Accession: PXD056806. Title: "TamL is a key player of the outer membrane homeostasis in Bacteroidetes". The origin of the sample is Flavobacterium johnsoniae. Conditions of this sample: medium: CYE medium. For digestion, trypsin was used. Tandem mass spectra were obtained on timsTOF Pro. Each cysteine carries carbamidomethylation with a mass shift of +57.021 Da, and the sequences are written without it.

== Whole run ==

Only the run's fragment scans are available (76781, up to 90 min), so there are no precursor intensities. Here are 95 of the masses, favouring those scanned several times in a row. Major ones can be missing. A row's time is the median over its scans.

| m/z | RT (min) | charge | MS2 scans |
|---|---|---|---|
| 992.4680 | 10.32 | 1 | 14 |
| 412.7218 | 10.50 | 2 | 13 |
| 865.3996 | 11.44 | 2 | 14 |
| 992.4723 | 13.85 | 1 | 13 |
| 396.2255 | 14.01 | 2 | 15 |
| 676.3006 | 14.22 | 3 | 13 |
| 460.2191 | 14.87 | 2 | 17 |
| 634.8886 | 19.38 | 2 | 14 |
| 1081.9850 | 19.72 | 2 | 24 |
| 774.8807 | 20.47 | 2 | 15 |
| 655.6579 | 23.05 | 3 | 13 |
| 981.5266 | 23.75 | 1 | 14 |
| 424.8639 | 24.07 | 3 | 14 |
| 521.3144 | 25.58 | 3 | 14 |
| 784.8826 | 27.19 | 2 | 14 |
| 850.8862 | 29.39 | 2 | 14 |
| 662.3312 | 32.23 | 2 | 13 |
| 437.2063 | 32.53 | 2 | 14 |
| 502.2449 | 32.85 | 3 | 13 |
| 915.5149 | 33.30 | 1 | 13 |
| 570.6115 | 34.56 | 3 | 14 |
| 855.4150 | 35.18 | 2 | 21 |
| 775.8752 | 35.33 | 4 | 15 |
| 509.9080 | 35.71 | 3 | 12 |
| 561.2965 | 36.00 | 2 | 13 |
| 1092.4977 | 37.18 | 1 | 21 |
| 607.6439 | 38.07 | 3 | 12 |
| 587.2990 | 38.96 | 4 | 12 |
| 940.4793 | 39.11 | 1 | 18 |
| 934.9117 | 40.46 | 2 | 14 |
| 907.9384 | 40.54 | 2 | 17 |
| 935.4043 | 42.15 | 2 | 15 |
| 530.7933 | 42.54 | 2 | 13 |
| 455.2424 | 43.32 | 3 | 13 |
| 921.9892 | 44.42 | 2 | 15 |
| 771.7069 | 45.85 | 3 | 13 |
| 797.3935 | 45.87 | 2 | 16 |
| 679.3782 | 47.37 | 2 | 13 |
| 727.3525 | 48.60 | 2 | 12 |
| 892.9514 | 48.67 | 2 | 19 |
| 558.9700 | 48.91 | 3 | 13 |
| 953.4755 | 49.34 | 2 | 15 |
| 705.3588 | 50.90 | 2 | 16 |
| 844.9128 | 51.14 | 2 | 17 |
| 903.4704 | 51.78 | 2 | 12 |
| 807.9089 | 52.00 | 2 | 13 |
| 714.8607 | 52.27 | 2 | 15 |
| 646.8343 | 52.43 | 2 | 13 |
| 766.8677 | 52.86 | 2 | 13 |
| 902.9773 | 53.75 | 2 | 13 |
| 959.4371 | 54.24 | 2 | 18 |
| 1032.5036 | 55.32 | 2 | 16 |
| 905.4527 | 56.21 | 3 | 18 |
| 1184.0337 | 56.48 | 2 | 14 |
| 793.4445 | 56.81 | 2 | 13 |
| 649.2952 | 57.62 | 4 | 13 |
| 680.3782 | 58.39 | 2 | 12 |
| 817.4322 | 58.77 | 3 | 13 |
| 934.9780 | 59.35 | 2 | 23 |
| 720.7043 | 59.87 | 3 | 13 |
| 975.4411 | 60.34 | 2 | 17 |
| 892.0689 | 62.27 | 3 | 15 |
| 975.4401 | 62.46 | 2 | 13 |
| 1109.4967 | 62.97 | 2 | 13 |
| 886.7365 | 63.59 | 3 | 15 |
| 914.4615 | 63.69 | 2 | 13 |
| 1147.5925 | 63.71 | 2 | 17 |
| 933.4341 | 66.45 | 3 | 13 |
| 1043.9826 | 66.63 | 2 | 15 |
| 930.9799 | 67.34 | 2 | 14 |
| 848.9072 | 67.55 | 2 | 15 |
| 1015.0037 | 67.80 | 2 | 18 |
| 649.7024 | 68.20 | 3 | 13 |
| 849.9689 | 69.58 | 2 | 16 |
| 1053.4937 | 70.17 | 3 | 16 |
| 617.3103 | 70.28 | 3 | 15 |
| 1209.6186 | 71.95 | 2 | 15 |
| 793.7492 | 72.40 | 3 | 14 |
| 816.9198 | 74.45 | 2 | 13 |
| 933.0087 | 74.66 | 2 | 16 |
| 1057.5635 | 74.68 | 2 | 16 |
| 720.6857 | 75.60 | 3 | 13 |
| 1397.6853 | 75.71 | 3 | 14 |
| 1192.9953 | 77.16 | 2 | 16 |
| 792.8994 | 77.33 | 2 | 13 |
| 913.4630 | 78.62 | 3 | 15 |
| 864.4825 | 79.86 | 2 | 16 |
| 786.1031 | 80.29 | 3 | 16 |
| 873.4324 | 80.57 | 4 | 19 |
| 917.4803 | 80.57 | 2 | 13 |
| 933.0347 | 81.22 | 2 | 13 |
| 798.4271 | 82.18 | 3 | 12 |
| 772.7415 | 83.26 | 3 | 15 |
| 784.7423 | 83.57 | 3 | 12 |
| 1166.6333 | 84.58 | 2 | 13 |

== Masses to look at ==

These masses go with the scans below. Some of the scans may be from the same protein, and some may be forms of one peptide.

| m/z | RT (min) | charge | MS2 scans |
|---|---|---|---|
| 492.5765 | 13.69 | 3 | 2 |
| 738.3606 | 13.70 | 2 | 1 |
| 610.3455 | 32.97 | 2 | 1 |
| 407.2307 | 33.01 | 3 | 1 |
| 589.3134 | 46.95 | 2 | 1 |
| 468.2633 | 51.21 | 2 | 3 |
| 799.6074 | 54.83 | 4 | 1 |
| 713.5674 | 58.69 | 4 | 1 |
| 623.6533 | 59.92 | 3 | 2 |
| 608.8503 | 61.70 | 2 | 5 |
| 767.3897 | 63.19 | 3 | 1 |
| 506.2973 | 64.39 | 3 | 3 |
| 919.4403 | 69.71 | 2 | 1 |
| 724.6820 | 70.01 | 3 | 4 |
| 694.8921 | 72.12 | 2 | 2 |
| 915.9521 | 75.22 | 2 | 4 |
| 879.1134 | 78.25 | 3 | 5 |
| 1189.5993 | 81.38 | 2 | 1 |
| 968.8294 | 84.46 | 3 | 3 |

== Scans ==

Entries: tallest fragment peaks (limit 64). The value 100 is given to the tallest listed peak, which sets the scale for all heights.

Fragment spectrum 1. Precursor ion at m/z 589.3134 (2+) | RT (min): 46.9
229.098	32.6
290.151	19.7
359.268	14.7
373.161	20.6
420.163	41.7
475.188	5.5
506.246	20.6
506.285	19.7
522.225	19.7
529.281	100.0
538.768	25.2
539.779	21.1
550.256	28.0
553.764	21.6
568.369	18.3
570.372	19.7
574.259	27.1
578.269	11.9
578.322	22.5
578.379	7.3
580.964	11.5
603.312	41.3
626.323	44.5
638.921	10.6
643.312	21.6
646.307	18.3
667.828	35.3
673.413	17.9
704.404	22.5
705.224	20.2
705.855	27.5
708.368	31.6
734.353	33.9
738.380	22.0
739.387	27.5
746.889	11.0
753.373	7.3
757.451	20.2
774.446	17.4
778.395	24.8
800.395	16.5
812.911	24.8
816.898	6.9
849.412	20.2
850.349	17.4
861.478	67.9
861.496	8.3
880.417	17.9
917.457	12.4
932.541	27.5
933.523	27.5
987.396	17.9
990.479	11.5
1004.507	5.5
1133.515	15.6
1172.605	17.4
Peptide matches:
#1 TGSASTWQLVK (favoured)
Protein: Candidate alpha-glycosyltransferase Glycosyltransferase family 4 (Fjoh_0299, A5FN87), if the peptide is right
Assigned peaks: 359.268 is y3, 673.413 is y5, 774.446 is y6, 861.478 is y7

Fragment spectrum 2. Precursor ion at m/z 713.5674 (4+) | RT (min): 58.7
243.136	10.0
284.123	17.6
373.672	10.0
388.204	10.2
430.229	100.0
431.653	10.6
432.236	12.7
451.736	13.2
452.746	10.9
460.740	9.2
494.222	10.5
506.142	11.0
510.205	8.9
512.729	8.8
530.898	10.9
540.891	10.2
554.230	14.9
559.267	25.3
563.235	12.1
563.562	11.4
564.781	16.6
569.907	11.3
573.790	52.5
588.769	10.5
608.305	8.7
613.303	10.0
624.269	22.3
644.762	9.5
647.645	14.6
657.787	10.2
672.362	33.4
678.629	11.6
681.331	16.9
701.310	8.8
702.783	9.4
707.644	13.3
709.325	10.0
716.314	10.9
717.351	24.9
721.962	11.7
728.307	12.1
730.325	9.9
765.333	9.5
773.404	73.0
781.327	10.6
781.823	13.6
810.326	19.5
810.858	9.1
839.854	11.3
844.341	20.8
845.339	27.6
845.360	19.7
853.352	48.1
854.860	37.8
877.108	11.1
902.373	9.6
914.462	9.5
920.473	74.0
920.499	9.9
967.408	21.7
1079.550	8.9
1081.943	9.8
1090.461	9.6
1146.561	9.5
Peptide matches:
#1 SYKDEPAAHWTCDGSPEFTLEPADK (probable)
Protein: Heat shock protein Hsp90 (Fjoh_0260, A5FND0)
Assigned peaks: 243.136 is LE internal, 284.123 is PAD internal, 430.229 is y4, 451.736 is y8-H2O^2+, 460.740 is y8^2+, 494.222 is b4, 559.267 is y5, 564.781 is y10-H2O^2+, 573.790 is y10^2+, 608.305 is y11-H2O^2+, 672.362 is y6, 709.325 is precursor-NH3^4+, 773.404 is y7, 781.327 is b13^2+, 781.823 is b13^2+ isotope, 844.341 is b15-H2O^2+, 845.360 is b8-NH3, 853.352 is b15^2+, 902.373 is b24^3+, 920.473 is y8, 1081.943 is b19-NH3^2+, 1090.461 is b19^2+, 1146.561 is y10

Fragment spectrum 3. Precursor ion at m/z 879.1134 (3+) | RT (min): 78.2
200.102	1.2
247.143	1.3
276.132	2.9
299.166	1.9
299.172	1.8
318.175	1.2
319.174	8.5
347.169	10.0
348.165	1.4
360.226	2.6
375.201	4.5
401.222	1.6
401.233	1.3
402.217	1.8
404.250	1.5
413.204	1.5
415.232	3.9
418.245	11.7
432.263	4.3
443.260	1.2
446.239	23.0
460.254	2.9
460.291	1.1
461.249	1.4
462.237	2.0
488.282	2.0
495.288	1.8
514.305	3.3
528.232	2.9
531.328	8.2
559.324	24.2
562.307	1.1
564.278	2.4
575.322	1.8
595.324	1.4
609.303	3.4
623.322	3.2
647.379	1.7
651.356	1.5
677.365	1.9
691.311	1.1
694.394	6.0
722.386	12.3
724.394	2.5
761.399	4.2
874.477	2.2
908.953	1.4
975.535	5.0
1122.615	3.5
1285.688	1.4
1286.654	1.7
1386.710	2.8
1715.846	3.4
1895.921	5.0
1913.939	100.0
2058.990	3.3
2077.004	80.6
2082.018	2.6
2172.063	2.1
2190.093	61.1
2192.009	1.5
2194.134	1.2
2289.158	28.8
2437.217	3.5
Peptide matches:
#1 AGAFVLYPTVDDTYFTLDELKEK (secure)
Protein: Heat shock protein Hsp90 (Fjoh_0260, A5FND0)
Assigned peaks: 200.102 is b3, 247.143 is FV internal, 276.132 is GAF internal, 319.174 is a4, 347.169 is b4, 360.226 is FVL internal, 375.201 is GAFV internal, 404.250 is y3, 413.204 is PTVD internal, 418.245 is a5, 446.239 is b5, 528.232 is PTVDD internal, 531.328 is a6, 559.324 is b6, 694.394 is a7, 722.386 is b7, 761.399 is y6, 874.477 is y7, 908.953 is y15^2+, 975.535 is y8, 1122.615 is y9, 1285.688 is y10, 1386.710 is y11, 1715.846 is y14, 1895.921 is y16-H2O, 1913.939 is y16, 2058.990 is y17-H2O, 2077.004 is y17, 2172.063 is y18-H2O, 2190.093 is y18, 2289.158 is y19

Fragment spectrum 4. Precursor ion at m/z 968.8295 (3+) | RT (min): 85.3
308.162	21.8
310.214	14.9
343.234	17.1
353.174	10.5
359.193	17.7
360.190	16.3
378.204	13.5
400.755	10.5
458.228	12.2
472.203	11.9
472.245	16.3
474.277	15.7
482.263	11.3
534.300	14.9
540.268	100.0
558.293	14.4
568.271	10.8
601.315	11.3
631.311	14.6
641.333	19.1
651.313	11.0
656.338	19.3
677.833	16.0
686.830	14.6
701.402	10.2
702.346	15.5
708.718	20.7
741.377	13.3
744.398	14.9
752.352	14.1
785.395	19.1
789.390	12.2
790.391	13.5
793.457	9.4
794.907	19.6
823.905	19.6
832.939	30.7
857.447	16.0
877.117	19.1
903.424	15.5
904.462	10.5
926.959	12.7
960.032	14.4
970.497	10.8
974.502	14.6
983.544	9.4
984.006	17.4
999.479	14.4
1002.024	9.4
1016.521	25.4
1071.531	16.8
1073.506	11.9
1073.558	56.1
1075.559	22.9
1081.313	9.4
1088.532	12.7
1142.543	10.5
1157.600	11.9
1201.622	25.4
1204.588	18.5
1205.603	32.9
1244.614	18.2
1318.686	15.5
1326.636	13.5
Peptide matches: unknown

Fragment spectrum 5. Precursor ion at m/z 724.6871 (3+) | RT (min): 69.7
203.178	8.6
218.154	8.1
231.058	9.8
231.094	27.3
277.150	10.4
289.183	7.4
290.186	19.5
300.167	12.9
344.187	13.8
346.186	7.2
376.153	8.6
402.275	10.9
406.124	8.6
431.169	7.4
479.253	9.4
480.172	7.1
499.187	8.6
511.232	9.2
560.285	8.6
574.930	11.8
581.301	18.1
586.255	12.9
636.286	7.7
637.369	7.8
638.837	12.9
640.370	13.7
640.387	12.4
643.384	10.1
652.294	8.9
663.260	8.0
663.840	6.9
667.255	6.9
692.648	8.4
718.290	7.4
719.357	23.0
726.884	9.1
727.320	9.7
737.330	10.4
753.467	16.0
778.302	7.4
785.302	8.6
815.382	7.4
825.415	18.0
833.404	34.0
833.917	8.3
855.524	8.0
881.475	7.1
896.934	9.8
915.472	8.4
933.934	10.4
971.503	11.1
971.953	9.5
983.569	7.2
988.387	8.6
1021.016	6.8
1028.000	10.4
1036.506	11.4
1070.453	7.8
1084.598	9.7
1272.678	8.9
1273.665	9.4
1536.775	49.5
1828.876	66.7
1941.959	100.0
Peptide matches:
#1 TEIYETYGMTETITHIAAK (secure)
Protein: Acyl-CoA synthetase (AMP-forming)/AMP-acid ligase II-like protein (Fjoh_4782, A5FAI7)
Assigned peaks: 218.154 is y2, 231.094 is b2, 289.183 is y3, 344.187 is b3, 402.275 is y4, 636.286 is b5, 640.370 is y6, 737.330 is b6, 753.467 is y7, 833.404 is y15^2+, 971.503 is y17^2+, 983.569 is y9, 1070.453 is b9-H2O, 1084.598 is y10, 1272.678 is y12, 1536.775 is y14, 1828.876 is y16, 1941.959 is y17

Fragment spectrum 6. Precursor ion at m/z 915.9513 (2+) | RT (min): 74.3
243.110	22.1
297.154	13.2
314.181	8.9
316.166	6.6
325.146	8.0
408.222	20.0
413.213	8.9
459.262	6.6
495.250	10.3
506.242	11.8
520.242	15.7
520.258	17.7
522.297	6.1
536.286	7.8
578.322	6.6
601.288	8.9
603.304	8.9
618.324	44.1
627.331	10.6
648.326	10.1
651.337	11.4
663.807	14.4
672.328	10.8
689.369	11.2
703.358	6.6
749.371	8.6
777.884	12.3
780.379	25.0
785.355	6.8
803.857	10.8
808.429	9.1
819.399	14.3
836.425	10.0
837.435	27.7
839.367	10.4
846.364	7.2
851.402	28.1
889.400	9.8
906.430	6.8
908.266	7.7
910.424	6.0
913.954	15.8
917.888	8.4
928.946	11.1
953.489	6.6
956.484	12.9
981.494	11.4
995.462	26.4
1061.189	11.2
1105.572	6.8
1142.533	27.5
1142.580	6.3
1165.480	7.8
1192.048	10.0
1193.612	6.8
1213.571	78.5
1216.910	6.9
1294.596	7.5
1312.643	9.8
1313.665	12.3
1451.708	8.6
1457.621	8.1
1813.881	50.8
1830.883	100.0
Peptide matches:
#1 YINQVAFSGAEEFLDK (secure)
Protein: Heat shock protein Hsp90 (Fjoh_0260, A5FND0)
Assigned peaks: 413.213 is NQVA internal, 522.297 is y4, 601.288 is b5-NH3, 618.324 is b5, 651.337 is y5, 672.328 is b6-NH3, 689.369 is b6, 777.884 is y14^2+, 780.379 is y6, 819.399 is b7-NH3, 836.425 is b7, 851.402 is y7, 906.430 is b8-NH3, 995.462 is y9, 1142.533 is y10, 1213.571 is y11, 1312.643 is y12, 1830.883 is precursor

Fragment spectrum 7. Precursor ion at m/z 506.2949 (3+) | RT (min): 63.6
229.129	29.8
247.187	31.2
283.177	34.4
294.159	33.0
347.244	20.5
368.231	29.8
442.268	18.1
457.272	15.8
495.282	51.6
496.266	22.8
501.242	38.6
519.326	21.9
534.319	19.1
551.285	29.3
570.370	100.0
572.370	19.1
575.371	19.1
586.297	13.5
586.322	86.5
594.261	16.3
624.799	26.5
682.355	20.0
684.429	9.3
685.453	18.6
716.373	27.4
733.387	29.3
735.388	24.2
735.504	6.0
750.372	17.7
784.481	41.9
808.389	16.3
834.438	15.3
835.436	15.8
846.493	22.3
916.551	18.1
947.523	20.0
Peptide matches:
#1 KVGETAFTILPNVK (probable)
Protein: Acyl-CoA synthetase (AMP-forming)/AMP-acid ligase II-like protein (Fjoh_4782, A5FAI7)
Assigned peaks: 457.272 is y4, 570.370 is y5, 586.322 is b6, 716.373 is b7-NH3, 733.387 is b7, 784.481 is y7, 834.438 is b8, 835.436 is b8 isotope, 947.523 is b9

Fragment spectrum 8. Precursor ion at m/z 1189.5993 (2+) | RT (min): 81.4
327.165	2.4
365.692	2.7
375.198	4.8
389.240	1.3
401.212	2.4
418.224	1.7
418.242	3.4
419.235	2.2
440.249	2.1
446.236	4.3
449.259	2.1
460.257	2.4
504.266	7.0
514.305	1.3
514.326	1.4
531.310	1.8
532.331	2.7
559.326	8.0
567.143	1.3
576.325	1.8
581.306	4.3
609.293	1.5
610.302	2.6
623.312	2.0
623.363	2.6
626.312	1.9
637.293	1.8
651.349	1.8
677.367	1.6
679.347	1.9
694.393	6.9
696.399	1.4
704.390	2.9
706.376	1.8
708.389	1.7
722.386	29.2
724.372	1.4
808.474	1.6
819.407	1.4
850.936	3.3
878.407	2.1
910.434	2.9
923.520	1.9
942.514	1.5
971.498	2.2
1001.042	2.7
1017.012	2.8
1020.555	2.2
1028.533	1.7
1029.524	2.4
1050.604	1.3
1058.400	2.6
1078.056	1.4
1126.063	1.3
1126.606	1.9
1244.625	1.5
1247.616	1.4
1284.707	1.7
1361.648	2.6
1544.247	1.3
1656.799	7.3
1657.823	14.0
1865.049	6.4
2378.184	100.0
Compared with scan 3, the neutral mass is about 257.13 Da lighter. Shared peaks include scan 3's b5, b6 and b7. Moved by the same mass: that scan's y6 to 504.266 (y4 here), y10 to 1028.533 (y8 here), y16 to 1656.799 (y14 here).
Peptide matches:
#1 AGAFVLYPTVDDTYFTLDELK (probable)
Protein: Heat shock protein Hsp90 (Fjoh_0260, A5FND0)
Assigned peaks: 389.240 is y3, 418.242 is a5, 446.236 is b5, 504.266 is y4, 559.326 is b6, 694.393 is a7, 722.386 is b7, 910.434 is y15^2+, 1028.533 is y8, 1656.799 is y14, 2378.184 is precursor

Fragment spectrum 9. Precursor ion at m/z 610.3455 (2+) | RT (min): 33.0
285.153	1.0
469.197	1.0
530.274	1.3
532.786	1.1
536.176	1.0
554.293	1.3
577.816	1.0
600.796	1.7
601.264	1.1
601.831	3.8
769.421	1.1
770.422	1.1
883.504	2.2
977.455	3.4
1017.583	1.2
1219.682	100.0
Peptide matches:
#1 IREIQEIYR (uncertain)
Protein: Acyl-[acyl-carrier-protein]--UDP-N-acetylglucosamine O-acyltransferase (SAMN05444388_11082, A0A1M5SQ65), if the peptide is right
Assigned peaks: 601.831 is precursor-NH3^2+, 769.421 is b6, 1219.682 is precursor

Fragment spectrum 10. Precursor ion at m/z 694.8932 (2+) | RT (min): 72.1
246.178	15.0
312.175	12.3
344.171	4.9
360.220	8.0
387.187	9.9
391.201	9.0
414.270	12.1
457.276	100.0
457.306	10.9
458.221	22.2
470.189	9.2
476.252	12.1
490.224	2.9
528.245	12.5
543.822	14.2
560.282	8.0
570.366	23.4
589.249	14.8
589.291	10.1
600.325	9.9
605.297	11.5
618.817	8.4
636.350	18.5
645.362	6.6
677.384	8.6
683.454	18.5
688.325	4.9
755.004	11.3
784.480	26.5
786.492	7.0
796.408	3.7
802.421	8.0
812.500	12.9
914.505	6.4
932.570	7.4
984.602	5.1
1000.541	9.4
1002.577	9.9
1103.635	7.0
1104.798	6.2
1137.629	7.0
Against scan 7, the neutral mass is about 128.09 Da lighter. Shared peaks include scan 7's y4, y5 and y7. Shifted by that mass: that scan's b6 to 458.221 (b5 here), b7 to 605.297 (b6 here).
Peptide matches:
#1 VGETAFTILPNVK (secure)
Protein: Acyl-CoA synthetase (AMP-forming)/AMP-acid ligase II-like protein (Fjoh_4782, A5FAI7)
Assigned peaks: 246.178 is y2, 360.220 is y3, 387.187 is b4, 457.276 is y4, 458.221 is b5, 543.822 is y10-NH3^2+, 570.366 is y5, 605.297 is b6, 636.350 is y12-H2O^2+, 645.362 is y12^2+, 683.454 is y6, 688.325 is b7-H2O, 784.480 is y7, 914.505 is b9-H2O, 984.602 is y9-H2O, 1103.635 is y10

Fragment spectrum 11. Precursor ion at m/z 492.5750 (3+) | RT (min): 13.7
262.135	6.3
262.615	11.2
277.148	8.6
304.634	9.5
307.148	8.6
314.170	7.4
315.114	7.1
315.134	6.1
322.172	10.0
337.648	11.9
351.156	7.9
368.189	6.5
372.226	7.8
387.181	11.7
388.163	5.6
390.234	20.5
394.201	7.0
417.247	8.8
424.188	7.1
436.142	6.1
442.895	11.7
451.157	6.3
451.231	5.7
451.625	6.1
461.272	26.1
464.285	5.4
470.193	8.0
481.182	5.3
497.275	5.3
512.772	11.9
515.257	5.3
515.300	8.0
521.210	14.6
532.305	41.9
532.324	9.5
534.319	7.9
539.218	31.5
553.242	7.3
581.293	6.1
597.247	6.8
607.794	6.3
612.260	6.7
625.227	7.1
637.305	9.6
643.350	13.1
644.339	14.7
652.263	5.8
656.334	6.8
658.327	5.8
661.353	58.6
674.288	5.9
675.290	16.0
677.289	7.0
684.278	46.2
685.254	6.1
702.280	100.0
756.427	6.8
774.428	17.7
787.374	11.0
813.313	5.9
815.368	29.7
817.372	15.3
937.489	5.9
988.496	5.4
Peptide matches:
#1 DAQHSYIEAAKDK (secure)
Protein: Heat shock protein Hsp90 (Fjoh_0260, A5FND0)
Assigned peaks: 262.135 is y2, 314.170 is IEA internal, 315.134 is b3, 322.172 is y6-H2O^2+, 372.226 is y3-H2O, 388.163 is HSY internal, 390.234 is y3, 461.272 is y4, 512.772 is y9^2+, 521.210 is b5-H2O, 532.305 is y5, 539.218 is b5, 581.293 is y10^2+, 607.794 is b11^2+, 643.350 is y6-H2O, 661.353 is y6, 674.288 is a6, 684.278 is b6-H2O, 685.254 is b6-NH3, 702.280 is b6, 756.427 is y7-H2O, 774.428 is y7, 787.374 is a7, 815.368 is b7, 937.489 is y8

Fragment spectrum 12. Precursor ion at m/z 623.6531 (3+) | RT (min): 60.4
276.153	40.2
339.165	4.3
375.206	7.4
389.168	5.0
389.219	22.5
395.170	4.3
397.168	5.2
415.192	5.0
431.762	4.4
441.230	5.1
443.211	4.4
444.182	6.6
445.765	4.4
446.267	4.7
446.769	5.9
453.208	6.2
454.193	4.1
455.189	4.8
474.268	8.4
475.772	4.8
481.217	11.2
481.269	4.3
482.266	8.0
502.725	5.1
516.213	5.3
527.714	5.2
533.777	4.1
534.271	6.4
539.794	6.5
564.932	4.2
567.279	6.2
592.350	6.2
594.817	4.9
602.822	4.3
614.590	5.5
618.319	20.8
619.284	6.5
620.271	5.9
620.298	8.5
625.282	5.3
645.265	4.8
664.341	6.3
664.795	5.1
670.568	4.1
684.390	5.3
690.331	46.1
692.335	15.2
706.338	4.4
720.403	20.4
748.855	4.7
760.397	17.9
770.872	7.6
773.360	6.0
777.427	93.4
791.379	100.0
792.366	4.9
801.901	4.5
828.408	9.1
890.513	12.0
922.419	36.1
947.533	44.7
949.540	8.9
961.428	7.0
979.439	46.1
Peptide matches:
#1 IHIIDQGLGMTADEVEK (secure)
Protein: Heat shock protein Hsp90 (Fjoh_0260, A5FND0)
Assigned peaks: 276.153 is y2, 389.219 is b7^2+, 445.765 is b8^2+, 446.267 is b8^2+ isotope, 453.208 is y8-NH3^2+, 474.268 is b9^2+, 481.217 is y9-H2O^2+, 539.794 is b10^2+, 592.350 is b5, 619.284 is y5, 690.331 is y6, 720.403 is b6, 760.397 is b7-NH3, 773.360 is y7-H2O, 777.427 is b7, 791.379 is y7, 890.513 is b8, 922.419 is y8, 947.533 is b9, 961.428 is y9-H2O, 979.439 is y9

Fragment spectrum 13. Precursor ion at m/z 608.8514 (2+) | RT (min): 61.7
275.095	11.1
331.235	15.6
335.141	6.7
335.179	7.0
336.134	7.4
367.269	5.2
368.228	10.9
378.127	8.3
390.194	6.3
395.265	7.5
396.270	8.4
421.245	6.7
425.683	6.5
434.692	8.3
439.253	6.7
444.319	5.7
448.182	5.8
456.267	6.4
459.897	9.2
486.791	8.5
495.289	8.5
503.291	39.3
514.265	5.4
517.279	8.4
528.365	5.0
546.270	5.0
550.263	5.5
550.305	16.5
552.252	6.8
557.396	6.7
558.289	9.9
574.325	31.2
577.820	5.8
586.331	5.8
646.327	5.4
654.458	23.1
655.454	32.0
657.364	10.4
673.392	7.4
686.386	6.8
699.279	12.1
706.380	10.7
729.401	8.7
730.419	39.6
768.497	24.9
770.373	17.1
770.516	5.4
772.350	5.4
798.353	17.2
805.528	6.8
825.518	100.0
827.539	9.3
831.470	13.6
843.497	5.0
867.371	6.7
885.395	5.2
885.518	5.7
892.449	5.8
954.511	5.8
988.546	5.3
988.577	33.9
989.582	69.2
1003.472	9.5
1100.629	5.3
Peptide matches:
#1 VEYGNPIIAIK (secure)
Protein: Heat shock protein Hsp90 (Fjoh_0260, A5FND0)
Assigned peaks: 331.235 is y3, 395.265 is PIIA internal, 444.319 is y4, 550.305 is y10-H2O^2+, 557.396 is y5, 654.458 is y6, 768.497 is y7, 825.518 is y8, 988.577 is y9

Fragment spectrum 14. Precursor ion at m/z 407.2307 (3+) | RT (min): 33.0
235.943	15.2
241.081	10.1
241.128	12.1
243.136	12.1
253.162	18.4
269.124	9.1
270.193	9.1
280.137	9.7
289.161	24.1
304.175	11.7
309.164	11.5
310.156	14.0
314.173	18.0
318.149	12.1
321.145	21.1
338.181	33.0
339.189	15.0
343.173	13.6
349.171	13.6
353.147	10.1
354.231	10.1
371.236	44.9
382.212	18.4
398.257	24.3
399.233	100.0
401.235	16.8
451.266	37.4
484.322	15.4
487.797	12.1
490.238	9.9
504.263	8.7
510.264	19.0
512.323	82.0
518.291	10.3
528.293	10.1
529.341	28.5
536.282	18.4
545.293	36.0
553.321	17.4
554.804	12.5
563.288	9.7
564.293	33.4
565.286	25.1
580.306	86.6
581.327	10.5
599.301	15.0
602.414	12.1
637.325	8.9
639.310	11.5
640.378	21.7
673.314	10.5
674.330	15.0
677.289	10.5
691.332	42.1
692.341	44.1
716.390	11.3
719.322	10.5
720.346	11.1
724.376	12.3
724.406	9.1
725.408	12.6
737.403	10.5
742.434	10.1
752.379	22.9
Peptide matches:
#1 IREIQEIYR (secure)
Protein: Acyl-[acyl-carrier-protein]--UDP-N-acetylglucosamine O-acyltransferase (SAMN05444388_11082, A0A1M5SQ65)
Assigned peaks: 253.162 is b2-NH3, 270.193 is b2, 338.181 is y2, 371.236 is a3, 382.212 is b3-NH3, 399.233 is b3, 401.235 is precursor-H2O^3+, 451.266 is y3, 484.322 is a4, 512.323 is b4, 545.293 is y8-NH3^2+, 563.288 is y4-NH3, 580.306 is y4, 640.378 is b5, 691.332 is y5-NH3

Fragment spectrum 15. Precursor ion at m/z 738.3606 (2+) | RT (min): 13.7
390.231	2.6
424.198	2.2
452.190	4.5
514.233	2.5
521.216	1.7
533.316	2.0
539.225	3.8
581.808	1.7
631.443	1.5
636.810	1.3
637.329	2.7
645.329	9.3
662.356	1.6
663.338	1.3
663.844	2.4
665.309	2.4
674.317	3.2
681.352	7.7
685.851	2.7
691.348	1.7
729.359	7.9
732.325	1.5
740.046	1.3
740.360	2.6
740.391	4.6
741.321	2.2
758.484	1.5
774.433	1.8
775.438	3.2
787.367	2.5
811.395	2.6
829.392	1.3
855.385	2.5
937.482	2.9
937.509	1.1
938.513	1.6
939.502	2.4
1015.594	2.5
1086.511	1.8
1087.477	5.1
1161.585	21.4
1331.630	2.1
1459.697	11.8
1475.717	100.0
Same neutral mass as scan 11, in a different charge state and at about the same time. Recurring here: that scan's b5, y3, y7 and y8.
Peptide matches:
#1 DAQHSYIEAAKDK (secure)
Protein: Heat shock protein Hsp90 (Fjoh_0260, A5FND0)
Assigned peaks: 390.231 is y3, 424.198 is a4, 452.190 is b4, 521.216 is b5-H2O, 539.225 is b5, 636.810 is y11-NH3^2+, 645.329 is y11^2+, 665.309 is b12^2+, 729.359 is precursor-H2O^2+, 774.433 is y7, 937.509 is y8, 1161.585 is y10, 1475.717 is precursor

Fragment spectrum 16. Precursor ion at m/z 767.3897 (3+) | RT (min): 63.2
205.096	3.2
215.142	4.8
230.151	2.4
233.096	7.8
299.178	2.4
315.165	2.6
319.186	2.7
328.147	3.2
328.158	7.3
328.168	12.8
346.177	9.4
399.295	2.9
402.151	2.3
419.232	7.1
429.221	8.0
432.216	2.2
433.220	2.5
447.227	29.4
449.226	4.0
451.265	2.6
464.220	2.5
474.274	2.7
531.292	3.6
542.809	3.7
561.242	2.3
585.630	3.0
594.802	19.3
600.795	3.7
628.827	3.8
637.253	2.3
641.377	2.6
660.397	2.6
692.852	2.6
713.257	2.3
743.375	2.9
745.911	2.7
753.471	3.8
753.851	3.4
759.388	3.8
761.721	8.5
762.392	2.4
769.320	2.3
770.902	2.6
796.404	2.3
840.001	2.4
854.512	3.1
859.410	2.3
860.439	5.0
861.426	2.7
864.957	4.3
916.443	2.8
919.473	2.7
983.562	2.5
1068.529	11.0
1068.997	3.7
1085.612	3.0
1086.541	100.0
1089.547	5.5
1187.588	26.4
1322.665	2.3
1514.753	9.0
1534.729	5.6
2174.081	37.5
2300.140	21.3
Peptide matches:
#1 KTEIYETYGMTETITHIAAK (probable)
Protein: Acyl-CoA synthetase (AMP-forming)/AMP-acid ligase II-like protein (Fjoh_4782, A5FAI7)
Assigned peaks: 230.151 is b2, 433.220 is b7^2+, 542.809 is y10^2+, 753.471 is y7, 761.721 is precursor-NH3^3+, 854.512 is y8, 983.562 is y9, 1068.529 is b19-H2O^2+, 1086.541 is y19^2+

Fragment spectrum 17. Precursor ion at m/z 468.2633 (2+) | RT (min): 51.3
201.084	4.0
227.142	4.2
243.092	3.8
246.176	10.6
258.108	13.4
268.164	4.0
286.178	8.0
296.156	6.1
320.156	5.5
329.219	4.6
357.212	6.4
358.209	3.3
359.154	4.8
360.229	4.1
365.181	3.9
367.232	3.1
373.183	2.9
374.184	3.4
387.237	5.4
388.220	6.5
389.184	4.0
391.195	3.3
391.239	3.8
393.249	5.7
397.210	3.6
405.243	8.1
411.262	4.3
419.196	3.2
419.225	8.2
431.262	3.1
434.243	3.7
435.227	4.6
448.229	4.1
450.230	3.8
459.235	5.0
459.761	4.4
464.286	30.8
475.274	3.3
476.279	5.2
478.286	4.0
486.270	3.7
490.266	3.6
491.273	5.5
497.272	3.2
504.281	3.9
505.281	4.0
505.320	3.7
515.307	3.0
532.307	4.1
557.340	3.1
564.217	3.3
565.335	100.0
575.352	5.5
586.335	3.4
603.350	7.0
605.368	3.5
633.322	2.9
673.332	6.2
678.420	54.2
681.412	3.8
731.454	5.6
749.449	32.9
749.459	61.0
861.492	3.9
Peptide matches:
#1 GEALTAFVK (secure)
Protein: Heat shock protein Hsp90 (Fjoh_0260, A5FND0)
Assigned peaks: 258.108 is b3, 268.164 is ALT-H2O internal, 286.178 is ALT internal, 357.212 is ALTA internal, 393.249 is y3, 464.286 is y4, 565.335 is y5, 678.420 is y6, 731.454 is y7-H2O, 749.459 is y7

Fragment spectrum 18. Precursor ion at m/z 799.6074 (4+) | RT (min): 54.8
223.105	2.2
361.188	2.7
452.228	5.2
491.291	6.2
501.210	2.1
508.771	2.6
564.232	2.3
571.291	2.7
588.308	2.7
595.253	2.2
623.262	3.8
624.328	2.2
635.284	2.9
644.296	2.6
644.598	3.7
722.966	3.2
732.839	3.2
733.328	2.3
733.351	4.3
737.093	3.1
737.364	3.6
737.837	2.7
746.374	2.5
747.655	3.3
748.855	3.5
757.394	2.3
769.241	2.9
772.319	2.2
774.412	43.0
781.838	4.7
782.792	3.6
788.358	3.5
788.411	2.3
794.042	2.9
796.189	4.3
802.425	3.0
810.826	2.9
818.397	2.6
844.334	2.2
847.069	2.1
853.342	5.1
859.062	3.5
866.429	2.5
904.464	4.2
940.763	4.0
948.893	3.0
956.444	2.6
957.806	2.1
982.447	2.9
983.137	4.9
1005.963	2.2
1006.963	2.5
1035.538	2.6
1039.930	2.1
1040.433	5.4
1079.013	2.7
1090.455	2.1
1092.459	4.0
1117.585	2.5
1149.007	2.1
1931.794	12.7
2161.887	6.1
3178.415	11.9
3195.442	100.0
Against scan 2, the neutral mass is about 344.16 Da heavier. Shared peaks include that scan's b15^2+ and b19^2+. Moved by the same mass: that scan's y7 to 1117.585 (y10 here).
Peptide matches:
#1 SYKDEPAAHWTCDGSPEFTLEPADKTSR (probable)
Protein: Heat shock protein Hsp90 (Fjoh_0260, A5FND0)
Assigned peaks: 223.105 is a2, 361.188 is b3-H2O, 452.228 is y8^2+, 491.291 is y4, 508.771 is y9^2+, 588.308 is y5-H2O, 623.262 is b5, 635.284 is b11-NH3^2+, 644.598 is b17^3+, 737.093 is y26^4+, 737.364 is y13-NH3^2+, 757.394 is y7-NH3, 772.319 is b13-H2O^2+, 774.412 is y7, 844.334 is b15-H2O^2+, 853.342 is b15^2+, 982.447 is y26^3+, 1005.963 is y18^2+, 1039.930 is b18^2+, 1090.455 is b19^2+, 1117.585 is y10, 1931.794 is b17, 2161.887 is b19-H2O, 3195.442 is precursor

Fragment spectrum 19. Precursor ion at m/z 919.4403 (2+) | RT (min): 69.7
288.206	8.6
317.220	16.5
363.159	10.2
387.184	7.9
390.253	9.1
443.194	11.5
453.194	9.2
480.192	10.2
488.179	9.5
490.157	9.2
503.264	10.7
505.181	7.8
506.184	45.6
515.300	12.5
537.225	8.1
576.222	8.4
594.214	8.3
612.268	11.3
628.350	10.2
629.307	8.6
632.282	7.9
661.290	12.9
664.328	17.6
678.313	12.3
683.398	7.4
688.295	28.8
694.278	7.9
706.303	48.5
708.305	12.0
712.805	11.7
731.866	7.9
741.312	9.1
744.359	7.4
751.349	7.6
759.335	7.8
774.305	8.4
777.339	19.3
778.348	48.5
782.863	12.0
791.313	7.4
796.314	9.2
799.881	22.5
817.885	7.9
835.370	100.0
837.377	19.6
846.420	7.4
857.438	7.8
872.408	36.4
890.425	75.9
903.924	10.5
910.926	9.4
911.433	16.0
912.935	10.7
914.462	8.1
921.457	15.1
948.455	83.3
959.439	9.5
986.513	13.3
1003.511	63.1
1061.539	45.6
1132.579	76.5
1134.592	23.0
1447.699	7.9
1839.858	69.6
Peptide matches:
#1 FGGEDSLAIIGDNCTIR (secure)
Protein: Acyl-[acyl-carrier-protein]--UDP-N-acetylglucosamine O-acyltransferase (SAMN05444388_11082, A0A1M5SQ65)
Assigned peaks: 288.206 is y2, 387.184 is DSLA internal, 488.179 is b5-H2O, 506.184 is b5, 688.295 is b7-H2O, 706.303 is b7, 759.335 is b8-H2O, 777.339 is b8, 778.348 is y6, 835.370 is y7, 872.408 is b9-H2O, 890.425 is b9, 910.926 is precursor-NH3^2+, 911.433 is precursor-NH3^2+ isotope, 948.455 is y8, 1003.511 is b10, 1061.539 is y9, 1132.579 is y10

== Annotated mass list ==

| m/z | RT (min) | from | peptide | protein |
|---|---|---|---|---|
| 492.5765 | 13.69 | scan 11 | DAQHSYIEAAKDK | Heat shock protein Hsp90 (A5FND0) |
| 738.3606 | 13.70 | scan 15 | DAQHSYIEAAKDK | Heat shock protein Hsp90 (A5FND0) |
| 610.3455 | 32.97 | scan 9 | IREIQEIYR (uncertain) | Acyl-[acyl-carrier-protein]--UDP-N-acetylglucosamine O-acyltransferase (A0A1M5SQ65), if the peptide is right |
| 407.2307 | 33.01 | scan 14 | IREIQEIYR | Acyl-[acyl-carrier-protein]--UDP-N-acetylglucosamine O-acyltransferase (A0A1M5SQ65) |
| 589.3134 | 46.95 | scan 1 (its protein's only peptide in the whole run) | TGSASTWQLVK (uncertain) | Candidate alpha-glycosyltransferase Glycosyltransferase family 4 (A5FN87), if the peptide is right (rests on one peptide) |
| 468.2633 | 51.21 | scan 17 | GEALTAFVK | Heat shock protein Hsp90 (A5FND0) |
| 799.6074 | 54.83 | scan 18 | SYKDEPAAHWTCDGSPEFTLEPADKTSR | Heat shock protein Hsp90 (A5FND0) |
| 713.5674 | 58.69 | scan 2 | SYKDEPAAHWTCDGSPEFTLEPADK | Heat shock protein Hsp90 (A5FND0) |
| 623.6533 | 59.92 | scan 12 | IHIIDQGLGMTADEVEK | Heat shock protein Hsp90 (A5FND0) |
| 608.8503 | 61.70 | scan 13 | VEYGNPIIAIK | Heat shock protein Hsp90 (A5FND0) |
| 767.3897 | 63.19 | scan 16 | KTEIYETYGMTETITHIAAK | Acyl-CoA synthetase (AMP-forming)/AMP-acid ligase II-like protein (A5FAI7) |
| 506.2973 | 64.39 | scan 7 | KVGETAFTILPNVK | Acyl-CoA synthetase (AMP-forming)/AMP-acid ligase II-like protein (A5FAI7) |
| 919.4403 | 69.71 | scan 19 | FGGEDSLAIIGDNCTIR | Acyl-[acyl-carrier-protein]--UDP-N-acetylglucosamine O-acyltransferase (A0A1M5SQ65) |
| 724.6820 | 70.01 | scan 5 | TEIYETYGMTETITHIAAK | Acyl-CoA synthetase (AMP-forming)/AMP-acid ligase II-like protein (A5FAI7) |
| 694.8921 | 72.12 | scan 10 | VGETAFTILPNVK | Acyl-CoA synthetase (AMP-forming)/AMP-acid ligase II-like protein (A5FAI7) |
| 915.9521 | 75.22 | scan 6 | YINQVAFSGAEEFLDK | Heat shock protein Hsp90 (A5FND0) |
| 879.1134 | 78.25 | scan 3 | AGAFVLYPTVDDTYFTLDELKEK | Heat shock protein Hsp90 (A5FND0) |
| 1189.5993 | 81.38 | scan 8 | AGAFVLYPTVDDTYFTLDELK | Heat shock protein Hsp90 (A5FND0) |
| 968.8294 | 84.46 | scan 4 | unlabelled | - |

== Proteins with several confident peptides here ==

- Scans 2, 3, 6, 8, 11, 12, 13, 15, 17 and 18: 9 peptides of Heat shock protein Hsp90 (Fjoh_0260, A5FND0). These scans cover residues 54-64, 72-104, 138-165, 398-420, 441-453 and 612-620 of its 627 residues.
- Scans 5, 7, 10 and 16: 4 peptides of Acyl-CoA synthetase (AMP-forming)/AMP-acid ligase II-like protein (Fjoh_4782, A5FAI7). These scans cover residues 182-215 of its 348 residues.
- Scans 14 and 19: 2 peptides of Acyl-[acyl-carrier-protein]--UDP-N-acetylglucosamine O-acyltransferase (SAMN05444388_11082, A0A1M5SQ65). These scans cover residues 71-87 and 205-213 of its 261 residues. Scan 9 may belong here too.